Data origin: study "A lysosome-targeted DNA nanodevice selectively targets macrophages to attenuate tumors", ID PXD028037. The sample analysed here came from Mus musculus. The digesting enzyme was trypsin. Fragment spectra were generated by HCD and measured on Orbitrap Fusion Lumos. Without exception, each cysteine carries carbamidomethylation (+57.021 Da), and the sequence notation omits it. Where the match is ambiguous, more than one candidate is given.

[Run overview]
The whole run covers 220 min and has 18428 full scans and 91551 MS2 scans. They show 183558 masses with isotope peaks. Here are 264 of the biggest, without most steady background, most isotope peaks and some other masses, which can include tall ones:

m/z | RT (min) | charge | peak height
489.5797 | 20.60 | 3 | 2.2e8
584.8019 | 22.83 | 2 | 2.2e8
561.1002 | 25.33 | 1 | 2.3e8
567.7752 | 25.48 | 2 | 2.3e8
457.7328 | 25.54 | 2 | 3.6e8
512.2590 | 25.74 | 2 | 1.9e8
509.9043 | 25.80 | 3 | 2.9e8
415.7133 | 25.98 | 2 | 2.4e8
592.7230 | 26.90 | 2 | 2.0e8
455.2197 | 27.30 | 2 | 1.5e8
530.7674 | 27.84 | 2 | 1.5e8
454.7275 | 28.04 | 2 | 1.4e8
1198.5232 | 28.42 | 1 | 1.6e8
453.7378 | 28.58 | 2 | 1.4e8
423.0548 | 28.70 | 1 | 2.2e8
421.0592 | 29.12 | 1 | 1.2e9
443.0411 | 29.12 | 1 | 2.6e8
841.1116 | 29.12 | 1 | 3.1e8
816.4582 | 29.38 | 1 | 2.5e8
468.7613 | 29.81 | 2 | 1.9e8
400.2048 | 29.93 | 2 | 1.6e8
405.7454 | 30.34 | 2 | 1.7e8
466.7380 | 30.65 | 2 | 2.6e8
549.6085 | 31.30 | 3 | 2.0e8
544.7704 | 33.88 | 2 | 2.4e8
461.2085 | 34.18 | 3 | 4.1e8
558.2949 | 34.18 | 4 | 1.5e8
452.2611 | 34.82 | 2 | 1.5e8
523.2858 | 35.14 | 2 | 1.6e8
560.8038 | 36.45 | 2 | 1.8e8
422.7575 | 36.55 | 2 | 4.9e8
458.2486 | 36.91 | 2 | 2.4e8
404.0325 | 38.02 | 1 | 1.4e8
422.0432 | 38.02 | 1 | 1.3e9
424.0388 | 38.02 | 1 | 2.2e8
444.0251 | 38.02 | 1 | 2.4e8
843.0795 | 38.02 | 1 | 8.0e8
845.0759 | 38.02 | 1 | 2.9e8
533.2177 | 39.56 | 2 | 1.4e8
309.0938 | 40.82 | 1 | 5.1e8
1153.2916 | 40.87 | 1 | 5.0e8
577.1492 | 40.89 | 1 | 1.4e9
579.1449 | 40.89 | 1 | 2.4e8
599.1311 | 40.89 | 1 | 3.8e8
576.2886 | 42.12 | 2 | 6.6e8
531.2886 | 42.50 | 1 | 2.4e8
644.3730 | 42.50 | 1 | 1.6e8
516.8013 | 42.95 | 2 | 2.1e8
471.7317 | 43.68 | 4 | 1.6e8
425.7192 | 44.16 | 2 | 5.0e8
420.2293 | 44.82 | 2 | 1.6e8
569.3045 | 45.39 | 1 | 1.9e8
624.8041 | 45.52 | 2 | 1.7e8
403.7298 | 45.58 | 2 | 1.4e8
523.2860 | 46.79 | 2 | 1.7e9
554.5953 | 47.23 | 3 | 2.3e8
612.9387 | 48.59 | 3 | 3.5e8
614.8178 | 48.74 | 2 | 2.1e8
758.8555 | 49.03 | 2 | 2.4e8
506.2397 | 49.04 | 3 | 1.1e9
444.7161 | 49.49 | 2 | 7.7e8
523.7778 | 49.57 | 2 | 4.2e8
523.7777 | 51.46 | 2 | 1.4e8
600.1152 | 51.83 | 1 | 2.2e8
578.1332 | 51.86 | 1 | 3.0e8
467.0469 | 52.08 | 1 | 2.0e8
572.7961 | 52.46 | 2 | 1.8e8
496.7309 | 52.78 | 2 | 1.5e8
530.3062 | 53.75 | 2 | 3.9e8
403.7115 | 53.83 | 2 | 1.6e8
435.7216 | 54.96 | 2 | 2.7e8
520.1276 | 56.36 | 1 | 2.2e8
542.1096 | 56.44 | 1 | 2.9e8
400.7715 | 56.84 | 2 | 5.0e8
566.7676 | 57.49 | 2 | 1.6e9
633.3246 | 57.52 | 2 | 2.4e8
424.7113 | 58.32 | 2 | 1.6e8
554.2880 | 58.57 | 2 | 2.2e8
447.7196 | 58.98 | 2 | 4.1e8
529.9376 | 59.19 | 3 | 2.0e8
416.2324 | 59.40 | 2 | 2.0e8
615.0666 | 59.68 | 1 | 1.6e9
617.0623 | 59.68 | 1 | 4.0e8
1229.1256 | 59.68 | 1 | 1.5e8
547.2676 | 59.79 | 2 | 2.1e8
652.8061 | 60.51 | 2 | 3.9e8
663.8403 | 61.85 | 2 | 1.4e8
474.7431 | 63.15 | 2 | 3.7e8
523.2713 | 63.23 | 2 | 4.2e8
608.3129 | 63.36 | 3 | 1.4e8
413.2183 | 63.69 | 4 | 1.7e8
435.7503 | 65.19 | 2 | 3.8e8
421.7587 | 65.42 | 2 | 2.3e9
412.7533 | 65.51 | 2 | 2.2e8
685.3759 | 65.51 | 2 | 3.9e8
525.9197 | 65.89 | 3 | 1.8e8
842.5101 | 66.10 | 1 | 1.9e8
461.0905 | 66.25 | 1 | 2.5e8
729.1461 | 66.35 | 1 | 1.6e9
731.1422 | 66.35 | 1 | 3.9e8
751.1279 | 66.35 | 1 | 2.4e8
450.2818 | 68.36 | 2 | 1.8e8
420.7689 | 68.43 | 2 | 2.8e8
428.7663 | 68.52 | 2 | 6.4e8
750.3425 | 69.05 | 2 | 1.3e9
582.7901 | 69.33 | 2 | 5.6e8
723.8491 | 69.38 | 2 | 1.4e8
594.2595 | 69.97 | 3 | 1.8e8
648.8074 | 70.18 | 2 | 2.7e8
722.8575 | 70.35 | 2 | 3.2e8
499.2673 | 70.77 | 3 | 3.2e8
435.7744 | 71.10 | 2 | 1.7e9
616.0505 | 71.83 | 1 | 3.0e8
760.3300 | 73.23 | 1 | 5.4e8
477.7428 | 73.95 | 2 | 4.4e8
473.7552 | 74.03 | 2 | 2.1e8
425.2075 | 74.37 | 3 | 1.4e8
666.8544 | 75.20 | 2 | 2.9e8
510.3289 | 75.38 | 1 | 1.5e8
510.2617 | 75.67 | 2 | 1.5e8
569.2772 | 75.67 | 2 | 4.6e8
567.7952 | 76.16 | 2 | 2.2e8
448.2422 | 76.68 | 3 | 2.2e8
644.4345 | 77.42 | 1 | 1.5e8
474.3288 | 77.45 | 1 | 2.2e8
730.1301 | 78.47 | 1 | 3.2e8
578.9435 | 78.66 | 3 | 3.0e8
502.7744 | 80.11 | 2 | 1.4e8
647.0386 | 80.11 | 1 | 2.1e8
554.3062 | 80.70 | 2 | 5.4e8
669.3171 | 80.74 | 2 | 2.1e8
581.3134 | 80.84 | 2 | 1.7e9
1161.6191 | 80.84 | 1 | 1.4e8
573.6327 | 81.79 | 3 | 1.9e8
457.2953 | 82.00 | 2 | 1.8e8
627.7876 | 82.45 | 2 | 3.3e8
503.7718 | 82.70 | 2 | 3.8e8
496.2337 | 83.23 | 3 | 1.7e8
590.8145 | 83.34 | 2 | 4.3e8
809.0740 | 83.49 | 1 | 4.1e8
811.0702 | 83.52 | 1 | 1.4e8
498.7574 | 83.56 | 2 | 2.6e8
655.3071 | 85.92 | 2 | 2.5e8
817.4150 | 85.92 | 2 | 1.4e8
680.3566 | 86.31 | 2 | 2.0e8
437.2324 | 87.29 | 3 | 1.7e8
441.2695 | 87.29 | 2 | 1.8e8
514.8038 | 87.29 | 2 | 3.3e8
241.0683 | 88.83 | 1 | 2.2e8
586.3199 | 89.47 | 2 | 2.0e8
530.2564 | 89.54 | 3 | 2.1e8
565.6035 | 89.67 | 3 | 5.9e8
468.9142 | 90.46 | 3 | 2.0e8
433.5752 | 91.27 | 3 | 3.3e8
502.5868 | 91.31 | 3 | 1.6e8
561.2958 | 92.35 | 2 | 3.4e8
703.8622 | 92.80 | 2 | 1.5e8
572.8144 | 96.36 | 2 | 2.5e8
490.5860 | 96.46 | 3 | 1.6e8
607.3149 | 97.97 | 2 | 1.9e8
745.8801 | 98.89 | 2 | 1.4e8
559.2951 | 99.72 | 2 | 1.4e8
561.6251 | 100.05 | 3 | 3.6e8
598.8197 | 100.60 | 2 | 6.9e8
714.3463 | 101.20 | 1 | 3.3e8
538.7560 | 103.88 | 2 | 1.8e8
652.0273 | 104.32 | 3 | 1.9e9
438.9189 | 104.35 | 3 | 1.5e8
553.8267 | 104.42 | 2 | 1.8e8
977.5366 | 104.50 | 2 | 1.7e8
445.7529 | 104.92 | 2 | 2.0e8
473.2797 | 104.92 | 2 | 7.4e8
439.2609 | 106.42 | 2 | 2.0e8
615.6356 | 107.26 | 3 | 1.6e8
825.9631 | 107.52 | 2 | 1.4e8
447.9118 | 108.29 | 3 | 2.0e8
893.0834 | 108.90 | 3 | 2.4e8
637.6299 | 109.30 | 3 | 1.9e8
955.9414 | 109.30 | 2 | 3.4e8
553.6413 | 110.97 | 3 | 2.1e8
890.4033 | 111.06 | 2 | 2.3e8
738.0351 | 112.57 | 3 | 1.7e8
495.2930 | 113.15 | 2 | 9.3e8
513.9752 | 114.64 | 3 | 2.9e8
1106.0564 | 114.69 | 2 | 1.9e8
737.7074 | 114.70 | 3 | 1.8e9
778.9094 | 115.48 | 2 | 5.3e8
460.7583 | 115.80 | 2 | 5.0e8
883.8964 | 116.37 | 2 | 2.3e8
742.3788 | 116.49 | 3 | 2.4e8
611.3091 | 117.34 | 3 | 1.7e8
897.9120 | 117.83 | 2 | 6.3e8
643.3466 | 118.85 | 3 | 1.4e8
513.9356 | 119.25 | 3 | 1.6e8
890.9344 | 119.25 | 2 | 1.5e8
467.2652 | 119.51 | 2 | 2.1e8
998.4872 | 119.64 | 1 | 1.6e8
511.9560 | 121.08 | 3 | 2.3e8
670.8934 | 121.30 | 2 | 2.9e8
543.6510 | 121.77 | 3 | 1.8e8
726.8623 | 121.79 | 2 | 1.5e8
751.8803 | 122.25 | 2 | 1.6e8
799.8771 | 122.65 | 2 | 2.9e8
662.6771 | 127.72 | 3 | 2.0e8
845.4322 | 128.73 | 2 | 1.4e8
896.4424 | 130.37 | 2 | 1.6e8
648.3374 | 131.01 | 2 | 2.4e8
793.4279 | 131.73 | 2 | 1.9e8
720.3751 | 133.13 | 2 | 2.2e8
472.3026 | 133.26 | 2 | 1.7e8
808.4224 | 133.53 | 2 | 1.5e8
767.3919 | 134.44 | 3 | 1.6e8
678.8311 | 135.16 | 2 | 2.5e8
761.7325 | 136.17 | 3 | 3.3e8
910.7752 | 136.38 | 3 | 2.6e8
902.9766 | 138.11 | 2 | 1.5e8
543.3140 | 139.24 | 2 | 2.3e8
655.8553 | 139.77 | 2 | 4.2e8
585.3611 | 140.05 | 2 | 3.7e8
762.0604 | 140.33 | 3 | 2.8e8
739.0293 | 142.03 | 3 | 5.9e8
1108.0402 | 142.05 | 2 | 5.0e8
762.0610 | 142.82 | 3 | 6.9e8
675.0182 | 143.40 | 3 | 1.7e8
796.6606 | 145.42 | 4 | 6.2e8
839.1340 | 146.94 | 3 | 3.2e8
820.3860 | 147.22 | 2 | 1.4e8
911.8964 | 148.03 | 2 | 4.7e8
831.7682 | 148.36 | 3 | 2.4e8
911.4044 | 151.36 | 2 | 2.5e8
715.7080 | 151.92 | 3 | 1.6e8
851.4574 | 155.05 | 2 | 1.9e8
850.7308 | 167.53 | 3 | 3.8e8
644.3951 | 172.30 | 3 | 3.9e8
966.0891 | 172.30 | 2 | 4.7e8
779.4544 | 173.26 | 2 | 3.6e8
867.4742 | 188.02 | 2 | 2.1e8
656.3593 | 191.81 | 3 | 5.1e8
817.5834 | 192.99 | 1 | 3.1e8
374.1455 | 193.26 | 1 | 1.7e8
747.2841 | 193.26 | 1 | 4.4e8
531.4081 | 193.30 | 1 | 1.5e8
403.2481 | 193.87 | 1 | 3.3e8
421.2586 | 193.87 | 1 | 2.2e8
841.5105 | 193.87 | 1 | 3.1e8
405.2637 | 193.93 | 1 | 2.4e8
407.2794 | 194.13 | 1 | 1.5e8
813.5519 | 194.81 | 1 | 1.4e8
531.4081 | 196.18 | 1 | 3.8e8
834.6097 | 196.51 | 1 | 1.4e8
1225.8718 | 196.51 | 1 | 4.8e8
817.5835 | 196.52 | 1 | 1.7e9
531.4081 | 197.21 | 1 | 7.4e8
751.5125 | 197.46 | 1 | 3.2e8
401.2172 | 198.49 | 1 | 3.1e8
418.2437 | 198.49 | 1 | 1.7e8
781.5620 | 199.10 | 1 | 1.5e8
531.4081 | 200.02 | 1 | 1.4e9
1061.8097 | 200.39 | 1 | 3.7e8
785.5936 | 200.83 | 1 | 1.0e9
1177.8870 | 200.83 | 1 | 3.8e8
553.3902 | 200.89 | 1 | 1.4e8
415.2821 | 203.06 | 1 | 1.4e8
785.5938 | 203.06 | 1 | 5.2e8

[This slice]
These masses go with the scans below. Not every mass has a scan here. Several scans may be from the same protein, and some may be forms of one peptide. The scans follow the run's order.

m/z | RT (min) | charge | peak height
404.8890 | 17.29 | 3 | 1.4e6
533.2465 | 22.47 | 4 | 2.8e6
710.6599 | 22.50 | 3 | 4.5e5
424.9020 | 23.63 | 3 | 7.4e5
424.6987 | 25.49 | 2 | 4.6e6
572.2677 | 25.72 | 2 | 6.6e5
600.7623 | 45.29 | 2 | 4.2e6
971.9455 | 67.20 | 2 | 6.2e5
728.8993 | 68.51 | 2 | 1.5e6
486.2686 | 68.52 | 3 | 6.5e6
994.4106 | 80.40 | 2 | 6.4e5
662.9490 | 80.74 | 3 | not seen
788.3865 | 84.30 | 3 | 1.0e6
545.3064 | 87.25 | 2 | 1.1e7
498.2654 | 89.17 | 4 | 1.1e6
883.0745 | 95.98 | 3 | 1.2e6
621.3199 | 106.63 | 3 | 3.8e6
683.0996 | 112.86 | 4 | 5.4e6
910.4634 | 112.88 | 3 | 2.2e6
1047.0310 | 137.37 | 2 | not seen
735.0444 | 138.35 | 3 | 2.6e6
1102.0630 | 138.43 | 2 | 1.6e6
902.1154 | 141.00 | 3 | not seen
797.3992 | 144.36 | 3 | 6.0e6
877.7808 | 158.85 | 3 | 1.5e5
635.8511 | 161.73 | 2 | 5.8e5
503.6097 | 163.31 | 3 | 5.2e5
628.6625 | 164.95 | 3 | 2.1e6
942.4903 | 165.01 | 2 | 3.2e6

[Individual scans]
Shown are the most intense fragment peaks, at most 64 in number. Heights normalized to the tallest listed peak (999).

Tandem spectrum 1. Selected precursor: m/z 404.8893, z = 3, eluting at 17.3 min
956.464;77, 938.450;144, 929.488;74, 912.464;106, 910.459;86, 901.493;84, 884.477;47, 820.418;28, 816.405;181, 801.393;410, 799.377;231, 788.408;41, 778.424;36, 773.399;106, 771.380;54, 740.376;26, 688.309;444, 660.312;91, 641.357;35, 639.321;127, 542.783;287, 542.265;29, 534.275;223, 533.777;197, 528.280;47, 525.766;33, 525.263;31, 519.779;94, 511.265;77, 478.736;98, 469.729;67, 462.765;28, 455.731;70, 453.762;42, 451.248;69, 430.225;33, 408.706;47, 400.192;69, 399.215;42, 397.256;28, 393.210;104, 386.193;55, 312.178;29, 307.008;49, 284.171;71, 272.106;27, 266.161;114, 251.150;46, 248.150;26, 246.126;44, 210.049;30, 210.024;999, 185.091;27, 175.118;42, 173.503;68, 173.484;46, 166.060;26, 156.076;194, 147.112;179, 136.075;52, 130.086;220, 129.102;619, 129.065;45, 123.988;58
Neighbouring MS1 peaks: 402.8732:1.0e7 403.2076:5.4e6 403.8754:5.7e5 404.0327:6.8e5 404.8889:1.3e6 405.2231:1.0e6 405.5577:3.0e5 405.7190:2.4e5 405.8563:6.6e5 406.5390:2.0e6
Likeliest peptide: not identified

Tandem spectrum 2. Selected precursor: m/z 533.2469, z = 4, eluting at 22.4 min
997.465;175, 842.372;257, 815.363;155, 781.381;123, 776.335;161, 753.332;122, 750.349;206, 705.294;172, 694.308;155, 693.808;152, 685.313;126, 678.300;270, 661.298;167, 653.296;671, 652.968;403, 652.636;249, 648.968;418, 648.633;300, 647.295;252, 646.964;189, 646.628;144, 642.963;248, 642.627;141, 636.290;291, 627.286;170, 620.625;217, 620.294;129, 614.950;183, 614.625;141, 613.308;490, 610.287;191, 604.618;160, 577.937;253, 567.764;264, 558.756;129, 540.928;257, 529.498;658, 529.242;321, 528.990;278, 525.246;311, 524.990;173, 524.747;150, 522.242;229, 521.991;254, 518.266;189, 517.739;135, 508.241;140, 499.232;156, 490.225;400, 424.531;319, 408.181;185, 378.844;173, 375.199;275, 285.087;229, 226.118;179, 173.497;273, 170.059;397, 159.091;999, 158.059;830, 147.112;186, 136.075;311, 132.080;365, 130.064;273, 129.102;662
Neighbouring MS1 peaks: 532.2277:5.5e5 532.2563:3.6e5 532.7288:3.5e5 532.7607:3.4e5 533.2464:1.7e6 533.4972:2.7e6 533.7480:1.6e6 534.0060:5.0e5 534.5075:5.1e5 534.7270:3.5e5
Likeliest peptide: WDSNKIDHHTDKYDNNK
Assignment confidence: secure, 99%
From: Coagulation factor XIII A chain (F13a1, Q8BH61)
Peak annotations: 147.112: y1, 375.199: y3, 490.225: y4, 653.296: y5, 781.381: y6, 997.465: y8, 499.232: y8++, 567.764: y9++, 378.844: y9+++, 636.290: y10++, 424.531: y10+++, 693.808: y11++, 750.349: y12++, 610.287: y15+++, 648.633: y16+++, 129.102: y1-H2O, 627.286: y10-H2O++, 842.372: b7-NH3, 528.990: precursor-NH3++++, 508.241: internal TDKY, 136.075: Imm-Y, 159.091: Imm-W, 529.242: precursor-NH3++++ isotope, 648.968: y16+++ isotope, 694.308: y11++ isotope

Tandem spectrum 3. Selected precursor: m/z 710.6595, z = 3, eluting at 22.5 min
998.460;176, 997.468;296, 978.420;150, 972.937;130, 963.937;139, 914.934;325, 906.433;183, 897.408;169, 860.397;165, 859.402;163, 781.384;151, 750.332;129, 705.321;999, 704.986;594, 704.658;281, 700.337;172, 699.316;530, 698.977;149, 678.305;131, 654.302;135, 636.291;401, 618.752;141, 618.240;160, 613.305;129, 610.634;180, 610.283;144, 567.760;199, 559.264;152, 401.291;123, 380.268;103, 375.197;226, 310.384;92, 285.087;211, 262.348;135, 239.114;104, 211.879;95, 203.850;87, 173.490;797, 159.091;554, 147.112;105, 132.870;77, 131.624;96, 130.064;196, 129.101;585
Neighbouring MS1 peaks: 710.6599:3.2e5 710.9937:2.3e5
The same neutral mass as scan 2, at another charge and at about the same time. The peaks in common include that scan's y1, y3, y6, y8, y9++ and y10++.
Likeliest peptide: WDSNKIDHHTDKYDNNK
Assignment confidence: probable, 90%
From: Coagulation factor XIII A chain (F13a1, Q8BH61)
Peak annotations: 147.112: y1, 375.197: y3, 781.384: y6, 997.468: y8, 567.760: y9++, 636.291: y10++, 914.934: y15++, 859.402: b7, 129.101: y1-H2O, 906.433: y15-NH3++, 963.937: y16-NH3++, 704.658: precursor-H2O+++, 704.986: precursor-NH3+++, 159.091: Imm-W, 705.321: precursor-NH3+++ isotope

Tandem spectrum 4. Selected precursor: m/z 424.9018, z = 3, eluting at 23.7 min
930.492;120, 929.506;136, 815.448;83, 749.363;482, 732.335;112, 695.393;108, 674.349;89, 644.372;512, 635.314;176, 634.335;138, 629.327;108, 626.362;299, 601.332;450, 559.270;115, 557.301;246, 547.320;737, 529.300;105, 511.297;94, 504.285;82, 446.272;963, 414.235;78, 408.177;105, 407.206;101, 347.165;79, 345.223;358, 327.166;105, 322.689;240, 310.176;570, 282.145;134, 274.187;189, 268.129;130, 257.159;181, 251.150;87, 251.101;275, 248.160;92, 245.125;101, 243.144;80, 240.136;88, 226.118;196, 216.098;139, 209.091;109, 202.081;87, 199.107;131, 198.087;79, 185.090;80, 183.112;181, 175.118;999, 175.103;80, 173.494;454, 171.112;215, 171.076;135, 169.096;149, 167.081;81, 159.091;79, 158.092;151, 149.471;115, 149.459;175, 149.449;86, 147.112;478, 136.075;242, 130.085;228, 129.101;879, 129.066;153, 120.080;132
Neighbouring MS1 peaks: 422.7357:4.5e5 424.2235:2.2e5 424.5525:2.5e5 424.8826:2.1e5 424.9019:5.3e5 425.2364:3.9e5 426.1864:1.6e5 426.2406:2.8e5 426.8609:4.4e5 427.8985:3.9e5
Likeliest peptide: TNKPSTPTTAVR
Assignment confidence: secure, 99%
From: Spastin (Spast, Q9QYY8)
Peak annotations: 175.118: y1, 274.187: y2, 345.223: y3, 446.272: y4, 547.320: y5, 644.372: y6, 322.689: y6++, 929.506: y9, 529.300: y10++, 216.098: b2, 629.327: b6, 158.092: y1-NH3, 257.159: y2-NH3, 626.362: y6-H2O, 198.087: b2-H2O, 327.166: b3-NH3, 601.332: a6, 414.235: internal KPST

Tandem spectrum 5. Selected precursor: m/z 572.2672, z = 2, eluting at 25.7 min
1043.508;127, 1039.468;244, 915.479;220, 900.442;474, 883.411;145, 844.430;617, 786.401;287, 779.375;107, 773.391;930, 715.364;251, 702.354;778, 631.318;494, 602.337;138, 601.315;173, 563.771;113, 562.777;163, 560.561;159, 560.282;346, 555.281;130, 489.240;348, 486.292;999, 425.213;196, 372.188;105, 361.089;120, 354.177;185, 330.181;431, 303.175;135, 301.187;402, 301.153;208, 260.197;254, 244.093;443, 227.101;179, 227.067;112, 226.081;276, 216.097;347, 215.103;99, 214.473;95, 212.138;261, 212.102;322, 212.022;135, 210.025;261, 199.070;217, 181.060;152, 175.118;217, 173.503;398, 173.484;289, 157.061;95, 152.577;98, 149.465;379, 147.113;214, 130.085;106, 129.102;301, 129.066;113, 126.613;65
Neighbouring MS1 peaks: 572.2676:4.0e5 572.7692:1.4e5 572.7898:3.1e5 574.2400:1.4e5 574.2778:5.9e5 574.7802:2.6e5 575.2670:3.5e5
Likeliest peptide: NENANDPELK
Assignment confidence: secure, 99%
From: DnaJ homolog subfamily C member 10 (Dnajc10, Q9DC23)
Peak annotations: 147.113: y1, 260.197: y2, 486.292: y4, 601.315: y5, 715.364: y6, 786.401: y7, 900.442: y8, 244.093: b2, 129.102: y1-H2O, 130.085: y1-NH3, 883.411: y8-NH3, 226.081: b2-H2O, 227.067: b2-NH3, 216.097: a2

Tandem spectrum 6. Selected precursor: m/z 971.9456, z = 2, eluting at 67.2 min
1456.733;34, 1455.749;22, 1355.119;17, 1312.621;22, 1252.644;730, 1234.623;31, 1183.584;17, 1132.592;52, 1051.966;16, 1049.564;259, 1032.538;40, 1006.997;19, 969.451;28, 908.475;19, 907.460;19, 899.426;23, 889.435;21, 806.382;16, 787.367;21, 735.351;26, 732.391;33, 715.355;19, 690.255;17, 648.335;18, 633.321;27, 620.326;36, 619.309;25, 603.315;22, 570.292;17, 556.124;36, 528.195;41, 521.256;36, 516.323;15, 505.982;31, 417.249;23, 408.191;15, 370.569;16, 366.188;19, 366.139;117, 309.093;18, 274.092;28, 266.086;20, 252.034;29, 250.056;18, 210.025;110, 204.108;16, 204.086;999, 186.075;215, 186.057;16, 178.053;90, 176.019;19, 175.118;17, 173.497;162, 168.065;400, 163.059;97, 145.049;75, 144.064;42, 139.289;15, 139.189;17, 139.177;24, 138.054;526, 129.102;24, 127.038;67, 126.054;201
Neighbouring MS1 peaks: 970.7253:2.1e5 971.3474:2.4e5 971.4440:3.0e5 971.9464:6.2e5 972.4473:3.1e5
Likeliest peptide: LGIYADVGN[Glycan:HexNAc2Hex3]K with an M+1 precursor
Assignment confidence: probable, 90%
From: Alpha-galactosidase A (Gla, P51569)
Peak annotations: 417.249: y4, 603.315: y6, 633.321: b6, 732.391: b7, 129.102: y1-H2O, 138.054: HexNAc fragment, 144.064: HexNAc fragment, 168.065: HexNAc-2H2O, 186.075: HexNAc-H2O, 204.086: HexNAc, 366.139: HexHexNAc, 528.195: Hex2HexNAc, 1049.564: Y0, 1252.644: Y1, 1455.749: Y2

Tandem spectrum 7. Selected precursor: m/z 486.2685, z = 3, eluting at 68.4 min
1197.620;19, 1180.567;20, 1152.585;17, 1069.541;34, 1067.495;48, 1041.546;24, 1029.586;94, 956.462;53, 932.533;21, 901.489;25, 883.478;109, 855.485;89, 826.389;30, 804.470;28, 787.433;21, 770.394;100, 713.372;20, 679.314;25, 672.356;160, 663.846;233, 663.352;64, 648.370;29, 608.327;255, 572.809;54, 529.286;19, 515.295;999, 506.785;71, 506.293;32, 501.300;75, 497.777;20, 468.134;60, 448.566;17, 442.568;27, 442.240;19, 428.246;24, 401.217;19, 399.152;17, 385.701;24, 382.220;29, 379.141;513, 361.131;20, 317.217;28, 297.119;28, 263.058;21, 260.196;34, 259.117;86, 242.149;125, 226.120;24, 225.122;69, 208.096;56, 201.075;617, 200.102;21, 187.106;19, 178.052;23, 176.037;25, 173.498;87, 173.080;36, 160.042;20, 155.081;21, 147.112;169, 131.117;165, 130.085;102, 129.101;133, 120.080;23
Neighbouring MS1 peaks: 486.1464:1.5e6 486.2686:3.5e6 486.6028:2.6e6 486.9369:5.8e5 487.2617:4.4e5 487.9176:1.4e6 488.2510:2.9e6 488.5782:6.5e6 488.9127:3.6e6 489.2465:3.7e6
Likeliest peptide: LQADPQRFPSGIK
Assignment confidence: secure, 99%
From: Alpha-galactosidase A (Gla, P51569)
Peak annotations: 147.112: y1, 260.196: y2, 317.217: y3, 501.300: y5, 648.370: y6, 804.470: y7, 932.533: y8, 1029.586: y9, 515.295: y9++, 572.809: y10++, 608.327: y11++, 672.356: y12++, 242.149: b2, 1197.620: b11, 129.101: y1-H2O, 130.085: y1-NH3, 787.433: y7-NH3, 506.293: y9-H2O++, 506.785: y9-NH3++, 663.352: y12-H2O++, 663.846: y12-NH3++, 225.122: b2-NH3, 1180.567: b11-NH3, 200.102: internal QA, 226.120: internal PQ, 382.220: internal PQR, 529.286: internal PQRF, 713.372: internal PQRFPS, 120.080: Imm-F

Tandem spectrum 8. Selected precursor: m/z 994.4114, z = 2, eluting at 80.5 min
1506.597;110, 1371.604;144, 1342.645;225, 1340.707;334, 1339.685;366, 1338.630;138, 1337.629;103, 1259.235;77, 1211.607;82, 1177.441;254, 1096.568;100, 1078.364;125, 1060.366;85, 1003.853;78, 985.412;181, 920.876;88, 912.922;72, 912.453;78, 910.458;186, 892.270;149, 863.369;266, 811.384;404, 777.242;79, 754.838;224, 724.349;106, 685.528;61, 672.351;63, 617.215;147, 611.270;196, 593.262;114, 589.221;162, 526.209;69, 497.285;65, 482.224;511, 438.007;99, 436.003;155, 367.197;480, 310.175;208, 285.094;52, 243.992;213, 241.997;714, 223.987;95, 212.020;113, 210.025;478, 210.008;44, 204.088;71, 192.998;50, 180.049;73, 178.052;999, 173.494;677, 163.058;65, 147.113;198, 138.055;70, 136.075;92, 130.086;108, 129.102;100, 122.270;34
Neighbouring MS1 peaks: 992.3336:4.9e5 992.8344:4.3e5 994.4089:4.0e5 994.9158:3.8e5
Likeliest peptide: FDGCHCDSVVSLEN[Deamidated]GYK
Assignment confidence: secure, 99%
From: Alpha-galactosidase A (Gla, P51569)
Peak annotations: 147.113: y1, 310.175: y2, 367.197: y3, 482.224: y4, 611.270: y5, 724.349: y6, 811.384: y7, 910.458: y8, 1371.604: y12, 754.838: y13++, 863.369: y15++, 920.876: y16++, 617.215: b5, 777.242: b6, 892.270: b7, 1078.364: b9, 1177.441: b10, 589.221: b10++, 1506.597: b13, 129.102: y1-H2O, 130.086: y1-NH3, 593.262: y5-H2O, 1060.366: b9-H2O, 985.412: precursor-H2O++, 136.075: Imm-Y

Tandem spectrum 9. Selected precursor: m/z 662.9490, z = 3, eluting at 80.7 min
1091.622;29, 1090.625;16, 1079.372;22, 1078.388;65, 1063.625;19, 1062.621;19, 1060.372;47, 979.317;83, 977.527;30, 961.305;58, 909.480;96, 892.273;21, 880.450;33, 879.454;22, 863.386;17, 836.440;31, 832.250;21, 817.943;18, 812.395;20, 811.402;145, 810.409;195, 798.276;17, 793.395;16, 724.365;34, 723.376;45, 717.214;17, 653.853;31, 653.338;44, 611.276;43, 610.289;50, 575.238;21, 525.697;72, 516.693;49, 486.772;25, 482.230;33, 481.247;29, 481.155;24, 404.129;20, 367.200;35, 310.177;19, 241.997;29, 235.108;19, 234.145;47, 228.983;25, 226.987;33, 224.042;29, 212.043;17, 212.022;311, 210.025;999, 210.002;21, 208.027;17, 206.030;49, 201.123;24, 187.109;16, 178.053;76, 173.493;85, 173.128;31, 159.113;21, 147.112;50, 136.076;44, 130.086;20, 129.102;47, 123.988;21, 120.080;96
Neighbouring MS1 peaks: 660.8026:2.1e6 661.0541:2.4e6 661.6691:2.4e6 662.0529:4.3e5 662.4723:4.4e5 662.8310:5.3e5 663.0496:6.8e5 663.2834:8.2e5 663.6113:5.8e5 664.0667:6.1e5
Relative to scan 8, this peptide measures about 0.98 Da lighter. Recurring here: scan 8's b7, b9, y1, y2 and y3. Moved by the same mass: that scan's y4 to 481.247, y5 to 610.289, y6 to 723.376, y7 to 810.409, y8 to 909.480.
Likeliest peptide: FDGCHCDSVVSLENGYK
Assignment confidence: secure, 99%
From: Alpha-galactosidase A (Gla, P51569)
Peak annotations: 147.112: y1, 310.177: y2, 367.200: y3, 481.247: y4, 610.289: y5, 723.376: y6, 810.409: y7, 909.480: y8, 892.273: b7, 979.317: b8, 1078.388: b9, 130.086: y1-NH3, 961.305: b8-H2O, 481.155: b8-H2O++, 1060.372: b9-H2O, 235.108: a2, 120.080: Imm-F, 136.076: Imm-Y

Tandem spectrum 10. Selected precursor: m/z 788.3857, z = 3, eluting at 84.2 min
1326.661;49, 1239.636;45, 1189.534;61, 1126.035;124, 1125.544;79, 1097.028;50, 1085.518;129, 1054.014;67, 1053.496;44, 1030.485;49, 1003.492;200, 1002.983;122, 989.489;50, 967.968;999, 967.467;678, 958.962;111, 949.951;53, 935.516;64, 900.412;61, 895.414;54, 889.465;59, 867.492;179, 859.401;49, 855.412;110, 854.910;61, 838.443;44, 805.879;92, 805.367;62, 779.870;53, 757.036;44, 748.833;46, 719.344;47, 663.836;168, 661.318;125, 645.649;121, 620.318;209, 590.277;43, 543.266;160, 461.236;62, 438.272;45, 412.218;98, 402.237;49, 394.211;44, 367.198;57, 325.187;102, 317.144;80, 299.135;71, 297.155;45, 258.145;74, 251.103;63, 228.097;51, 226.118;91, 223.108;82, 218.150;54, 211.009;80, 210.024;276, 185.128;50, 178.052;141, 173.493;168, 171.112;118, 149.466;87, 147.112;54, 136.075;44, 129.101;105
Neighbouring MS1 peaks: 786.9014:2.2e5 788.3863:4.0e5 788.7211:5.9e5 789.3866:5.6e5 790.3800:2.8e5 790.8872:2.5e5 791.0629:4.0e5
Likeliest peptide: none found

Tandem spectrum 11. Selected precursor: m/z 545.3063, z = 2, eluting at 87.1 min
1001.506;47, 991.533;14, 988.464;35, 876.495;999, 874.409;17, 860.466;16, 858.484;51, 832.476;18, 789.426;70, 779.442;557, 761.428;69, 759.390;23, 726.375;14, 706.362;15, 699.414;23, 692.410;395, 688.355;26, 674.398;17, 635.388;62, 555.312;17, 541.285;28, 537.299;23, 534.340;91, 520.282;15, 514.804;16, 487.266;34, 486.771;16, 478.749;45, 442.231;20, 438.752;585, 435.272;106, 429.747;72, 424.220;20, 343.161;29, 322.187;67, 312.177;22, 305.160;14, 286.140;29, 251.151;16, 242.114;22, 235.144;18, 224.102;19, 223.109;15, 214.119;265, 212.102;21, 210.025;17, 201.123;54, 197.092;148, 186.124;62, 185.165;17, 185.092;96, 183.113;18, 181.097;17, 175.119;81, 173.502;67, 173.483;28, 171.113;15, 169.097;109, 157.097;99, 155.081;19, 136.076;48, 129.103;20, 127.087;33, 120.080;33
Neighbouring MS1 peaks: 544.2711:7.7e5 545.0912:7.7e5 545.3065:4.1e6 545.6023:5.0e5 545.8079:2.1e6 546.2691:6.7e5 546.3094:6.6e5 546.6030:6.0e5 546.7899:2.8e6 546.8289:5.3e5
Likeliest peptide: VNPSGTVLFR
Assignment confidence: secure, 99%
From: Alpha-galactosidase A (Gla, P51569)
Peak annotations: 175.119: y1, 322.187: y2, 435.272: y3, 534.340: y4, 635.388: y5, 692.410: y6, 779.442: y7, 876.495: y8, 438.752: y8++, 214.119: b2, 305.160: y2-NH3, 674.398: y6-H2O, 761.428: y7-H2O, 858.484: y8-H2O, 429.747: y8-H2O++, 486.771: y9-H2O++, 197.092: b2-NH3, 186.124: a2, 157.097: internal PS-CO, 183.113: internal TV-H2O, 185.092: internal PS, 201.123: internal TV, 212.102: internal NP, 224.102: internal PSG-H2O, 242.114: internal PSG, 343.161: internal PSGT, 442.231: internal PSGTV, 555.312: internal PSGTVL, 120.080: Imm-F

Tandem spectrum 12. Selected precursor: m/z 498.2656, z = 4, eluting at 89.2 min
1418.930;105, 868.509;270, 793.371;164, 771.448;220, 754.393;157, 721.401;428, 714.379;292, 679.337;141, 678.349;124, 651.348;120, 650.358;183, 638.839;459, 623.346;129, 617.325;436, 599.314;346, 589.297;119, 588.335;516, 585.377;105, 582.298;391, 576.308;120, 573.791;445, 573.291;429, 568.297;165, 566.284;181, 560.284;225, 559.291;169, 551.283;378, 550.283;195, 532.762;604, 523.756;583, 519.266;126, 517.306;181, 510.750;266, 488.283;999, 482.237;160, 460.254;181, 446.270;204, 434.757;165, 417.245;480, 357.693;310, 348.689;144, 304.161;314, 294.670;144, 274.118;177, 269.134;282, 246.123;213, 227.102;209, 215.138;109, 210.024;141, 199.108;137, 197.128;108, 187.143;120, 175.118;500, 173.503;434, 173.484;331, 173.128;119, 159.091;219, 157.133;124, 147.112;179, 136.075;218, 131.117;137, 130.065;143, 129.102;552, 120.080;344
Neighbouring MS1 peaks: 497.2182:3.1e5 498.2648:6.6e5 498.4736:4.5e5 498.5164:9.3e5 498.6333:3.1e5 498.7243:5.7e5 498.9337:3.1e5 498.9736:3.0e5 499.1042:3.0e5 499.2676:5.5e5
Likeliest peptide: KTFAYTNHTVLPEALER
Assignment confidence: secure, 99%
From: Glycogen phosphorylase, liver form (Pygl, Q9ET01)
Peak annotations: 175.118: y1, 304.161: y2, 417.245: y3, 488.283: y4, 617.325: y5, 714.379: y6, 357.693: y6++, 482.237: b8++, 532.762: b9++, 582.298: b10++, 638.839: b11++, 599.314: y5-H2O, 348.689: y6-H2O++, 523.756: b9-H2O++, 573.291: b10-H2O++, 199.108: internal PE-CO, 227.102: internal PE, 120.080: Imm-F, 136.075: Imm-Y, 573.791: b10-H2O++ isotope

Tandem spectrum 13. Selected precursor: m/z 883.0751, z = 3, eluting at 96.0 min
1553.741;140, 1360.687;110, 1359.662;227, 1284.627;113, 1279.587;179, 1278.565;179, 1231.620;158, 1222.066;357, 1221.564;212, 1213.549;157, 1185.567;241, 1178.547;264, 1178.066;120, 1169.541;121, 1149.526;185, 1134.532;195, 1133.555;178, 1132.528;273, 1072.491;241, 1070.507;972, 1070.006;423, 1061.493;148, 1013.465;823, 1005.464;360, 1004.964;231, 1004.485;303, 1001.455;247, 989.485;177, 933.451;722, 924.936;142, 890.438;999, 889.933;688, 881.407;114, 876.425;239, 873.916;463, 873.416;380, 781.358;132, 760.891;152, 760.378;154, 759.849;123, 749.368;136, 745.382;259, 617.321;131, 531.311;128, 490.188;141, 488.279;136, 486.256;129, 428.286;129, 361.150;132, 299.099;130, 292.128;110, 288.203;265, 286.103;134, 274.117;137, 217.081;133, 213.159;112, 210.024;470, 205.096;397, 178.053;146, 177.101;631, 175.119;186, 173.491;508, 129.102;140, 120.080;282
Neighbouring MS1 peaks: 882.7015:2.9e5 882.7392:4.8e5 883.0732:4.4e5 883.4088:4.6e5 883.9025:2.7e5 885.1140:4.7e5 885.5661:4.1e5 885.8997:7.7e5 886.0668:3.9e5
Likeliest peptide: no confident match
A peptide near this m/z would explain some peaks: GFSSELCSPQGHGAVQQMQEAELR (3+, m/z 882.74): 175.119: y1, 205.096: b2, 288.203: y2, 292.128: b3, 488.279: y4, 617.321: y5, 745.382: y6, 876.425: y7, 1004.485: y8, 1359.662: y12, 1553.741: y14

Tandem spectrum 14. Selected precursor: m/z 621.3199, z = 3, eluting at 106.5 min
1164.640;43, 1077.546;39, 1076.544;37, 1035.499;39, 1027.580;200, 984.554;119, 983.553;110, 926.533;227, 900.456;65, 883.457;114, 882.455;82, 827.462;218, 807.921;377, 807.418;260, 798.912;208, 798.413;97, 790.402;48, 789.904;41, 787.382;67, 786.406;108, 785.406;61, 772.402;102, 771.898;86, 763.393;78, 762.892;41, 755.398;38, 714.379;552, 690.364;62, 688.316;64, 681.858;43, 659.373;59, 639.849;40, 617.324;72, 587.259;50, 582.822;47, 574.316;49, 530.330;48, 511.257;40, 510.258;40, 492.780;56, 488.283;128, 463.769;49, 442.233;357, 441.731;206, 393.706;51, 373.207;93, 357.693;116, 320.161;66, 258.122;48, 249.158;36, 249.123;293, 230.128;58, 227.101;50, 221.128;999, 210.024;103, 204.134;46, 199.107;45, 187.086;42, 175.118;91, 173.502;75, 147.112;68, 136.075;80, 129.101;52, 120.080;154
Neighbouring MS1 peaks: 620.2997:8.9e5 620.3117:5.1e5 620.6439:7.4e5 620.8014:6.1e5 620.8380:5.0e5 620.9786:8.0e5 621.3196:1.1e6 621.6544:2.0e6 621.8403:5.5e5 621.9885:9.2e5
Relative to scan 12, this peptide measures about 128.10 Da lighter. Recurring here: scan 12's y1, y4, y5, y6 and y6++.
Likeliest peptide: TFAYTNHTVLPEALER
Assignment confidence: secure, 99%
From: Glycogen phosphorylase, liver form (Pygl, Q9ET01)
Peak annotations: 175.118: y1, 488.283: y4, 617.324: y5, 714.379: y6, 357.693: y6++, 827.462: y7, 926.533: y8, 463.769: y8++, 1027.580: y9, 1164.640: y10, 582.822: y10++, 639.849: y11++, 690.364: y12++, 771.898: y13++, 807.418: y14++, 249.123: b2, 320.161: b3, 1035.499: b9, 574.316: y10-NH3++, 681.858: y12-NH3++, 762.892: y13-H2O++, 763.393: y13-NH3++, 798.413: y14-H2O++, 798.912: y14-NH3++, 221.128: a2, 199.107: internal PE-CO, 227.101: internal PE, 120.080: Imm-F, 136.075: Imm-Y, 772.402: y13++ isotope, 807.921: y14++ isotope

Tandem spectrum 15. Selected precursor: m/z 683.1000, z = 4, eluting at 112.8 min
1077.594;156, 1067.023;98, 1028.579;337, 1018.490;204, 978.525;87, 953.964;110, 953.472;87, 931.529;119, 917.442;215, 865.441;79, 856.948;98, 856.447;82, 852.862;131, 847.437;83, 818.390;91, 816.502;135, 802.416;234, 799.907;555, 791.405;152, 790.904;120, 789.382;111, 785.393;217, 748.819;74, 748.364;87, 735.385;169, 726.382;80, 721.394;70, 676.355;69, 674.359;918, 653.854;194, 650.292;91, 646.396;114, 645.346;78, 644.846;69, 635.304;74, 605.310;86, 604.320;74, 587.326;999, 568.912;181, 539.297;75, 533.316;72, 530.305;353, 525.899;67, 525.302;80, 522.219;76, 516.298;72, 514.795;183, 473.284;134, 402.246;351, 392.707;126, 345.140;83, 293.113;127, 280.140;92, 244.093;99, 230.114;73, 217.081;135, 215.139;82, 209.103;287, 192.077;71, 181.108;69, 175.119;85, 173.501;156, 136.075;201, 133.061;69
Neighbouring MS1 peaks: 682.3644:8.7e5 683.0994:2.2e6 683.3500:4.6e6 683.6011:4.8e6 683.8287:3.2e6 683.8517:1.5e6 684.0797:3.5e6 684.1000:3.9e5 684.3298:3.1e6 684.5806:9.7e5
Likeliest peptide: EEIHKDLLVTGAYEITDQSGGAGGLR
Assignment confidence: secure, 99%
From: Transmembrane emp24 domain-containing protein 10 (Tmed10, Q9D1D4)
Peak annotations: 175.119: y1, 402.246: y4, 473.284: y5, 530.305: y6, 587.326: y7, 674.359: y8, 802.416: y9, 917.442: y10, 1018.490: y11, 865.441: b7, 978.525: b8, 1077.594: b9, 539.297: b9++, 653.854: b12++, 735.385: b13++, 799.907: b14++, 856.447: b15++, 785.393: y9-NH3, 392.707: y9-H2O++, 818.390: y17-NH3++, 847.437: b7-H2O, 644.846: b12-H2O++, 645.346: b12-NH3++, 726.382: b13-H2O++, 790.904: b14-H2O++, 215.139: internal IT, 217.081: internal TD, 230.114: internal TGA, 244.093: internal DQ, 293.113: internal YE, 345.140: internal TDQ, 136.075: Imm-Y, 791.405: b14-H2O++ isotope, 856.948: b15++ isotope
Apparently also in the isolation window: AHASPADLCHYHSQEPDGLICLLK (4+, m/z 683.83): 209.103: b2, 280.140: b3, 646.396: y5, 650.292: b7, 816.502: y7, 931.529: y8, 1028.579: y9

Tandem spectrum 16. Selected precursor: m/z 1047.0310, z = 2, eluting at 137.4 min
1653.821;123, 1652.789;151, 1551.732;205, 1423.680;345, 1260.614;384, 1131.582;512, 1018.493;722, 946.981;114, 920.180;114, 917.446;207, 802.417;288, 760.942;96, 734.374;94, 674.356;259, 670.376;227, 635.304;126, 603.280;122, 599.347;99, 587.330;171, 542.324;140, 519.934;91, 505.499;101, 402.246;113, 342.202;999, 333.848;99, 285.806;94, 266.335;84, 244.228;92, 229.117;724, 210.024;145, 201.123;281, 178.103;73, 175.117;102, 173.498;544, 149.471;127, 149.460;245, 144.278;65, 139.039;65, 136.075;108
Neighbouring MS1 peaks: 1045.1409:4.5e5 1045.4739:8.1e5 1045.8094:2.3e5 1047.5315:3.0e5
Against scan 15, this peptide measures about 636.32 Da lighter. Shared peaks include that scan's y1, y4, y7, y8, y9, y10 and y11. Moved by the same mass: that scan's b7 to 229.117 (b2 here), b8 to 342.202 (b3 here).
Likeliest peptide: DLLVTGAYEITDQSGGAGGLR
Assignment confidence: secure, 99%
From: Transmembrane emp24 domain-containing protein 10 (Tmed10, Q9D1D4)
Peak annotations: 175.117: y1, 402.246: y4, 587.330: y7, 674.356: y8, 802.417: y9, 917.446: y10, 1018.493: y11, 1131.582: y12, 1260.614: y13, 1423.680: y14, 1551.732: y16, 1652.789: y17, 229.117: b2, 342.202: b3, 542.324: b5, 599.347: b6, 670.376: b7, 201.123: a2, 136.075: Imm-Y

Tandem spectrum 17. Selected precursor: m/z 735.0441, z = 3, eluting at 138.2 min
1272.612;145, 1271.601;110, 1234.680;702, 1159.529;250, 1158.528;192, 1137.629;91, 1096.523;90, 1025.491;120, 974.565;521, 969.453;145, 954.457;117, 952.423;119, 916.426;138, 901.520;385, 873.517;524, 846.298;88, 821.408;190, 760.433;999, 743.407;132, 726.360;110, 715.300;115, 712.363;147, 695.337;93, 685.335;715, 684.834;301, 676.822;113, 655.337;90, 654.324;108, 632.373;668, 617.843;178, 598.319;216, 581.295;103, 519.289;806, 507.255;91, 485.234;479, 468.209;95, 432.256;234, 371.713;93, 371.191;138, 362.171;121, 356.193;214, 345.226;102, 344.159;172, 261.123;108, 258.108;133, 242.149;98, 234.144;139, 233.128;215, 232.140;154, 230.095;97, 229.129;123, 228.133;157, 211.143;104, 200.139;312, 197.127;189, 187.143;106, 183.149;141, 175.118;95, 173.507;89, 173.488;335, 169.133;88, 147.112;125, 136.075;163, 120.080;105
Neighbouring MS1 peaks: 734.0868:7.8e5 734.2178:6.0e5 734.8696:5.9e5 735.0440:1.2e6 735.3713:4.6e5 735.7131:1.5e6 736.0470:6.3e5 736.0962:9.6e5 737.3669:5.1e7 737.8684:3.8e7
Likeliest peptide: NLQEIGGPCPYTIQISSLGR
Assignment confidence: secure, 99%
From: Alpha-galactosidase A (Gla, P51569)
Peak annotations: 175.118: y1, 232.140: y2, 345.226: y3, 432.256: y4, 519.289: y5, 632.373: y6, 760.433: y7, 873.517: y8, 974.565: y9, 1137.629: y10, 1234.680: y11, 617.843: y11++, 228.133: b2, 356.193: b3, 485.234: b4, 598.319: b5, 655.337: b6, 712.363: b7, 969.453: b9, 743.407: y7-NH3, 371.713: y7-H2O++, 468.209: b4-NH3, 581.295: b5-NH3, 695.337: b7-NH3, 952.423: b9-NH3, 200.139: a2, 233.128: internal PY-CO, 242.149: internal LQ, 258.108: internal QE, 261.123: internal PY, 344.159: internal PYT-H2O, 362.171: internal PYT, 371.191: internal LQE, 136.075: Imm-Y

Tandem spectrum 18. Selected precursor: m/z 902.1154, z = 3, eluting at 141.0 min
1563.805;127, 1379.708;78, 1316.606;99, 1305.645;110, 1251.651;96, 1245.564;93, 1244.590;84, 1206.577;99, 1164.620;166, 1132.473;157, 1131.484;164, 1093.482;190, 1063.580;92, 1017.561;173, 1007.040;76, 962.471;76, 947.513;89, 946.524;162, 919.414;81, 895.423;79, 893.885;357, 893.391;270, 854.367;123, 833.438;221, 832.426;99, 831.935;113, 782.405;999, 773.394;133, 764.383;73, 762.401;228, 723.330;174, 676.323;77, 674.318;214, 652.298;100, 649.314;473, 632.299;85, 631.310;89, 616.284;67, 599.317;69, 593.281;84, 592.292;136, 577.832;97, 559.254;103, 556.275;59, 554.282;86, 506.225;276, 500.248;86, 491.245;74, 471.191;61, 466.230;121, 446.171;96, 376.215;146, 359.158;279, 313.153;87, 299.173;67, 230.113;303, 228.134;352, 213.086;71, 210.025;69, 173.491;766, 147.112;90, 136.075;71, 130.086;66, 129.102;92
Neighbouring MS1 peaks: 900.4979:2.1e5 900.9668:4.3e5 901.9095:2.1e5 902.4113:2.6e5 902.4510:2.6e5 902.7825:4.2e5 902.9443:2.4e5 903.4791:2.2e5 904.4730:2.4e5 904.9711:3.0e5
Likeliest peptide: TQEFPAPAAETGAETSVALALGTDTQK
Assignment confidence: secure, 99%
From: TBC1 domain family member 10B (Tbc1d10b, Q8BHL3)
Peak annotations: 147.112: y1, 376.215: y3, 491.245: y4, 592.292: y5, 649.314: y6, 762.401: y7, 833.438: y8, 946.524: y9, 1017.561: y10, 831.935: y17++, 230.113: b2, 359.158: b3, 506.225: b4, 674.318: b6, 129.102: y1-H2O, 130.086: y1-NH3, 631.310: y6-H2O, 632.299: y6-NH3, 213.086: b2-NH3, 895.423: b9-H2O
Apparently also in the isolation window: LNMEAINYMAADGDFK (2+, m/z 901.91): 228.134: b2, 466.230: y4, 559.254: b5, 652.298: y6, 723.330: y7, 854.367: y8, 1131.484: y10

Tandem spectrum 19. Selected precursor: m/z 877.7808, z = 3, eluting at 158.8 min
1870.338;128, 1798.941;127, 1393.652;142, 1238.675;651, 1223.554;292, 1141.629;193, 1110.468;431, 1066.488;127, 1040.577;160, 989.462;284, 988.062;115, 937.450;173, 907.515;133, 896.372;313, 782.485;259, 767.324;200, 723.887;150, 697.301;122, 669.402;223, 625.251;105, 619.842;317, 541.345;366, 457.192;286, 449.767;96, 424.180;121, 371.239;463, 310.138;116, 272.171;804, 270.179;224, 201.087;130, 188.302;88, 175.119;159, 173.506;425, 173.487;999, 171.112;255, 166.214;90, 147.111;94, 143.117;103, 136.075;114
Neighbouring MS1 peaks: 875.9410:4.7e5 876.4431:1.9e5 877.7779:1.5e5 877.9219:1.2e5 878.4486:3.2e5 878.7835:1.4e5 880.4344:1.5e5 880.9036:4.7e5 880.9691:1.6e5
Likeliest peptide: AVPPNNSN[Deamidated]AAEVDLPTEELQGLVPR
Assignment confidence: outside chance, 30%
Alternative assignments: AVPPNN[Deamidated]SNAAEVDLPTEELQGLVPR - outside chance, 30%; AVPPN[Deamidated]NSNAAEVDLPTEELQGLVPR - outside chance, 30%
From: Coagulation factor XIII A chain (F13a1, Q8BH61)
Peak annotations, assuming the first: 175.119: y1, 272.171: y2, 371.239: y3, 541.345: y5, 669.402: y6, 782.485: y7, 1040.577: y9, 1141.629: y10, 1238.675: y11, 619.842: y11++, 171.112: b2, 937.450: b10, 1066.488: b11, 1393.652: b14, 143.117: a2, 201.087: internal AE, 270.179: internal GLV, 457.192: internal PTEE

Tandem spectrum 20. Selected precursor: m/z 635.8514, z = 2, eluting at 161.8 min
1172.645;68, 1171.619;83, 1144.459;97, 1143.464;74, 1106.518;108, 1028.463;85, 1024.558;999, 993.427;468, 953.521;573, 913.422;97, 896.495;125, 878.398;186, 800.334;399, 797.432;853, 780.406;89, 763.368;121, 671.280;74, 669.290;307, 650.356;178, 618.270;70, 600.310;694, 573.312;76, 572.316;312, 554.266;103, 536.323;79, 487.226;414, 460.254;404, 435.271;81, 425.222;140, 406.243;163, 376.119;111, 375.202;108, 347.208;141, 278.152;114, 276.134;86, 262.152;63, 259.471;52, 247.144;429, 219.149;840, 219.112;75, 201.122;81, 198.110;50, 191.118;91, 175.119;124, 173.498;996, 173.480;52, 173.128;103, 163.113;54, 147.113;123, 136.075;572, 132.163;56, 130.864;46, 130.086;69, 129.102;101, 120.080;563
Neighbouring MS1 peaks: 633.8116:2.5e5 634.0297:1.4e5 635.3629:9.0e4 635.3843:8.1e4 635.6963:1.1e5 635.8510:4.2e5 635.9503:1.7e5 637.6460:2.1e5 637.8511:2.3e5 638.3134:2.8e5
Likeliest peptide: VFAGVFNTFLR
Assignment confidence: secure, 99%
From: Coagulation factor XIII A chain (F13a1, Q8BH61)
Peak annotations: 175.119: y1, 435.271: y3, 536.323: y4, 650.356: y5, 797.432: y6, 896.495: y7, 953.521: y8, 1024.558: y9, 1171.619: y10, 247.144: b2, 375.202: b4, 780.406: y6-NH3, 219.149: a2, 347.208: a4, 191.118: internal FA-CO, 219.112: internal FA, 276.134: internal FAG, 120.080: Imm-F

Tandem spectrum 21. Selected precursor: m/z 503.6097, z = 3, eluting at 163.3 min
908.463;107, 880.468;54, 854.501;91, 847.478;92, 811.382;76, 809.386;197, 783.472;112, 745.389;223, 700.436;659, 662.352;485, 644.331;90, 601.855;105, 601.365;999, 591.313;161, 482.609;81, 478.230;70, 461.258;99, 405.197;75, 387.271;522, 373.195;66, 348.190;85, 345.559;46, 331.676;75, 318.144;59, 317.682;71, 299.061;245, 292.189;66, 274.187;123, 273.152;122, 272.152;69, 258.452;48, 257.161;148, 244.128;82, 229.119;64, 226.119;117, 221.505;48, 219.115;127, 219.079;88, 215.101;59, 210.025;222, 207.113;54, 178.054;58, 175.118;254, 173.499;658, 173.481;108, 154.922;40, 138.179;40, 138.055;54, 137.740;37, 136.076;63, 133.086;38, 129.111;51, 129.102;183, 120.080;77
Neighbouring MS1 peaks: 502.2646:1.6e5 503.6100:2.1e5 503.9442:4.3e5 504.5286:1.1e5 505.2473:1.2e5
Likeliest peptide: DKSFLAM[Oxidation]VVDIVR
Assignment confidence: secure, 99%
From: Pyridoxal kinase (Pdxk, Q8K183)
Peak annotations: 175.118: y1, 274.187: y2, 387.271: y3, 601.365: y5, 700.436: y6, 847.478: y7, 244.128: b2, 478.230: b4, 591.313: b5, 662.352: b6, 331.676: b6++, 809.386: b7, 405.197: b7++, 908.463: b8, 257.161: y2-NH3, 783.472: y7-CH4SO, 226.119: b2-H2O, 745.389: b7-CH4SO, 215.101: internal VD, 219.079: internal AM[Oxidation], 229.119: internal DI, 348.190: internal SFL, 120.080: Imm-F

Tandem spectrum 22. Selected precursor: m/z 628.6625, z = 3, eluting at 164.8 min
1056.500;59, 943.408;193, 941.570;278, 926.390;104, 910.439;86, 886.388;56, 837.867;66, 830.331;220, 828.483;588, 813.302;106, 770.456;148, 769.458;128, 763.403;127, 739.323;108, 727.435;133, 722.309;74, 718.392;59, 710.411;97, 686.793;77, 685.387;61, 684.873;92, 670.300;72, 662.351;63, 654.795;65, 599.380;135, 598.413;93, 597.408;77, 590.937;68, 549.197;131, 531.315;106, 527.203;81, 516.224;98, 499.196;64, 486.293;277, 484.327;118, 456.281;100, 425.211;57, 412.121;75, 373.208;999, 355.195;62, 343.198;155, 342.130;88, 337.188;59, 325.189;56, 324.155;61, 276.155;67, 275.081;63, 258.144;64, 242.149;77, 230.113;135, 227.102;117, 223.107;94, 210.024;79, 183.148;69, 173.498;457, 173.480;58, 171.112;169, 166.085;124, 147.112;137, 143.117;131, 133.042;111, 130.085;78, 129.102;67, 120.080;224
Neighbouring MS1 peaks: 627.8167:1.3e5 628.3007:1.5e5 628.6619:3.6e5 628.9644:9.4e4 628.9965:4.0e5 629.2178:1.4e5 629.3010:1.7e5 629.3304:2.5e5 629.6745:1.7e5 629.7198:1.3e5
Likeliest peptide: GLACNPGCIITQLLPEK
Assignment confidence: secure, 99%
From: Alpha-galactosidase A (Gla, P51569)
Peak annotations: 147.112: y1, 276.155: y2, 373.208: y3, 486.293: y4, 599.380: y5, 727.435: y6, 828.483: y7, 941.570: y8, 684.873: y12++, 171.112: b2, 242.149: b3, 516.224: b5, 670.300: b7, 830.331: b8, 943.408: b9, 1056.500: b10, 129.102: y1-H2O, 130.085: y1-NH3, 258.144: y2-H2O, 355.195: y3-H2O, 710.411: y6-NH3, 499.196: b5-NH3, 813.302: b8-NH3, 926.390: b9-NH3, 143.117: a2, 227.102: internal PE, 230.113: internal TQ, 275.081: internal CN, 325.189: internal ITQ-H2O, 343.198: internal ITQ, 456.281: internal IITQ, 133.042: Imm-C(cam)

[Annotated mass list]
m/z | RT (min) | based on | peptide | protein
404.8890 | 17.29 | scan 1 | no label | -
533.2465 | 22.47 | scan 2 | WDSNKIDHHTDKYDNNK | F13a1
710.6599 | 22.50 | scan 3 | WDSNKIDHHTDKYDNNK | F13a1
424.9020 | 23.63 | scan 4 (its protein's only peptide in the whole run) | TNKPSTPTTAVR | Spast (rests on one peptide)
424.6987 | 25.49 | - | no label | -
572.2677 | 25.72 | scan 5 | NENANDPELK | Dnajc10
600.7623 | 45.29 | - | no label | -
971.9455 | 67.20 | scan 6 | LGIYADVGN[Glycan:HexNAc2Hex3]K with an M+1 precursor | Gla
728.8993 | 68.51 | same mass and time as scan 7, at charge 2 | LQADPQRFPSGIK | Gla
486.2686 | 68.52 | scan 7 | LQADPQRFPSGIK | Gla
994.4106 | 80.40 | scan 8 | FDGCHCDSVVSLEN[Deamidated]GYK | Gla
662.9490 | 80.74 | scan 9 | FDGCHCDSVVSLENGYK | Gla
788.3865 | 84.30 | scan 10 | no label | -
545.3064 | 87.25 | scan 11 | VNPSGTVLFR | Gla
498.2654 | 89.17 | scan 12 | KTFAYTNHTVLPEALER | Pygl
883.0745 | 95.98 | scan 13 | no label | -
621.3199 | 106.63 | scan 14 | TFAYTNHTVLPEALER | Pygl
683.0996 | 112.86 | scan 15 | EEIHKDLLVTGAYEITDQSGGAGGLR | Tmed10
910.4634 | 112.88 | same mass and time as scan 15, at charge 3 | EEIHKDLLVTGAYEITDQSGGAGGLR | Tmed10
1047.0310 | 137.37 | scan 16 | DLLVTGAYEITDQSGGAGGLR | Tmed10
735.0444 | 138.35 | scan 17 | NLQEIGGPCPYTIQISSLGR | Gla
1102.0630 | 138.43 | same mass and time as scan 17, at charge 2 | NLQEIGGPCPYTIQISSLGR | Gla
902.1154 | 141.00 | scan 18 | TQEFPAPAAETGAETSVALALGTDTQK | Tbc1d10b
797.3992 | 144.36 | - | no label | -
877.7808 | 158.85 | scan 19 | AVPPNNSN[Deamidated]AAEVDLPTEELQGLVPR (site uncertain) | F13a1
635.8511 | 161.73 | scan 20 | VFAGVFNTFLR | F13a1
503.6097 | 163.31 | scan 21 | DKSFLAM[Oxidation]VVDIVR | Pdxk
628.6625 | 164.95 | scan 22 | GLACNPGCIITQLLPEK | Gla
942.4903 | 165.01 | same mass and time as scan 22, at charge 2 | GLACNPGCIITQLLPEK | Gla

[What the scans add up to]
- Scans 2, 3, 19 and 20: 3 peptides of Coagulation factor XIII A chain (F13a1, Q8BH61). These scans cover residues 14-38, 58-74 and 317-327 of its 732 residues.
- Scans 6, 7, 8, 9, 11, 17 and 22: 6 peptides of Alpha-galactosidase A (Gla, P51569). These scans cover residues 106-118, 131-140, 169-185, 355-391 and 407-416 of its 419 residues.
- Scans 12 and 14: 2 peptides of Glycogen phosphorylase, liver form (Pygl, Q9ET01). These scans cover residues 371-387 of its 850 residues.
- Scans 15 and 16: 2 peptides of Transmembrane emp24 domain-containing protein 10 (Tmed10, Q9D1D4). These scans cover residues 46-71 of its 219 residues.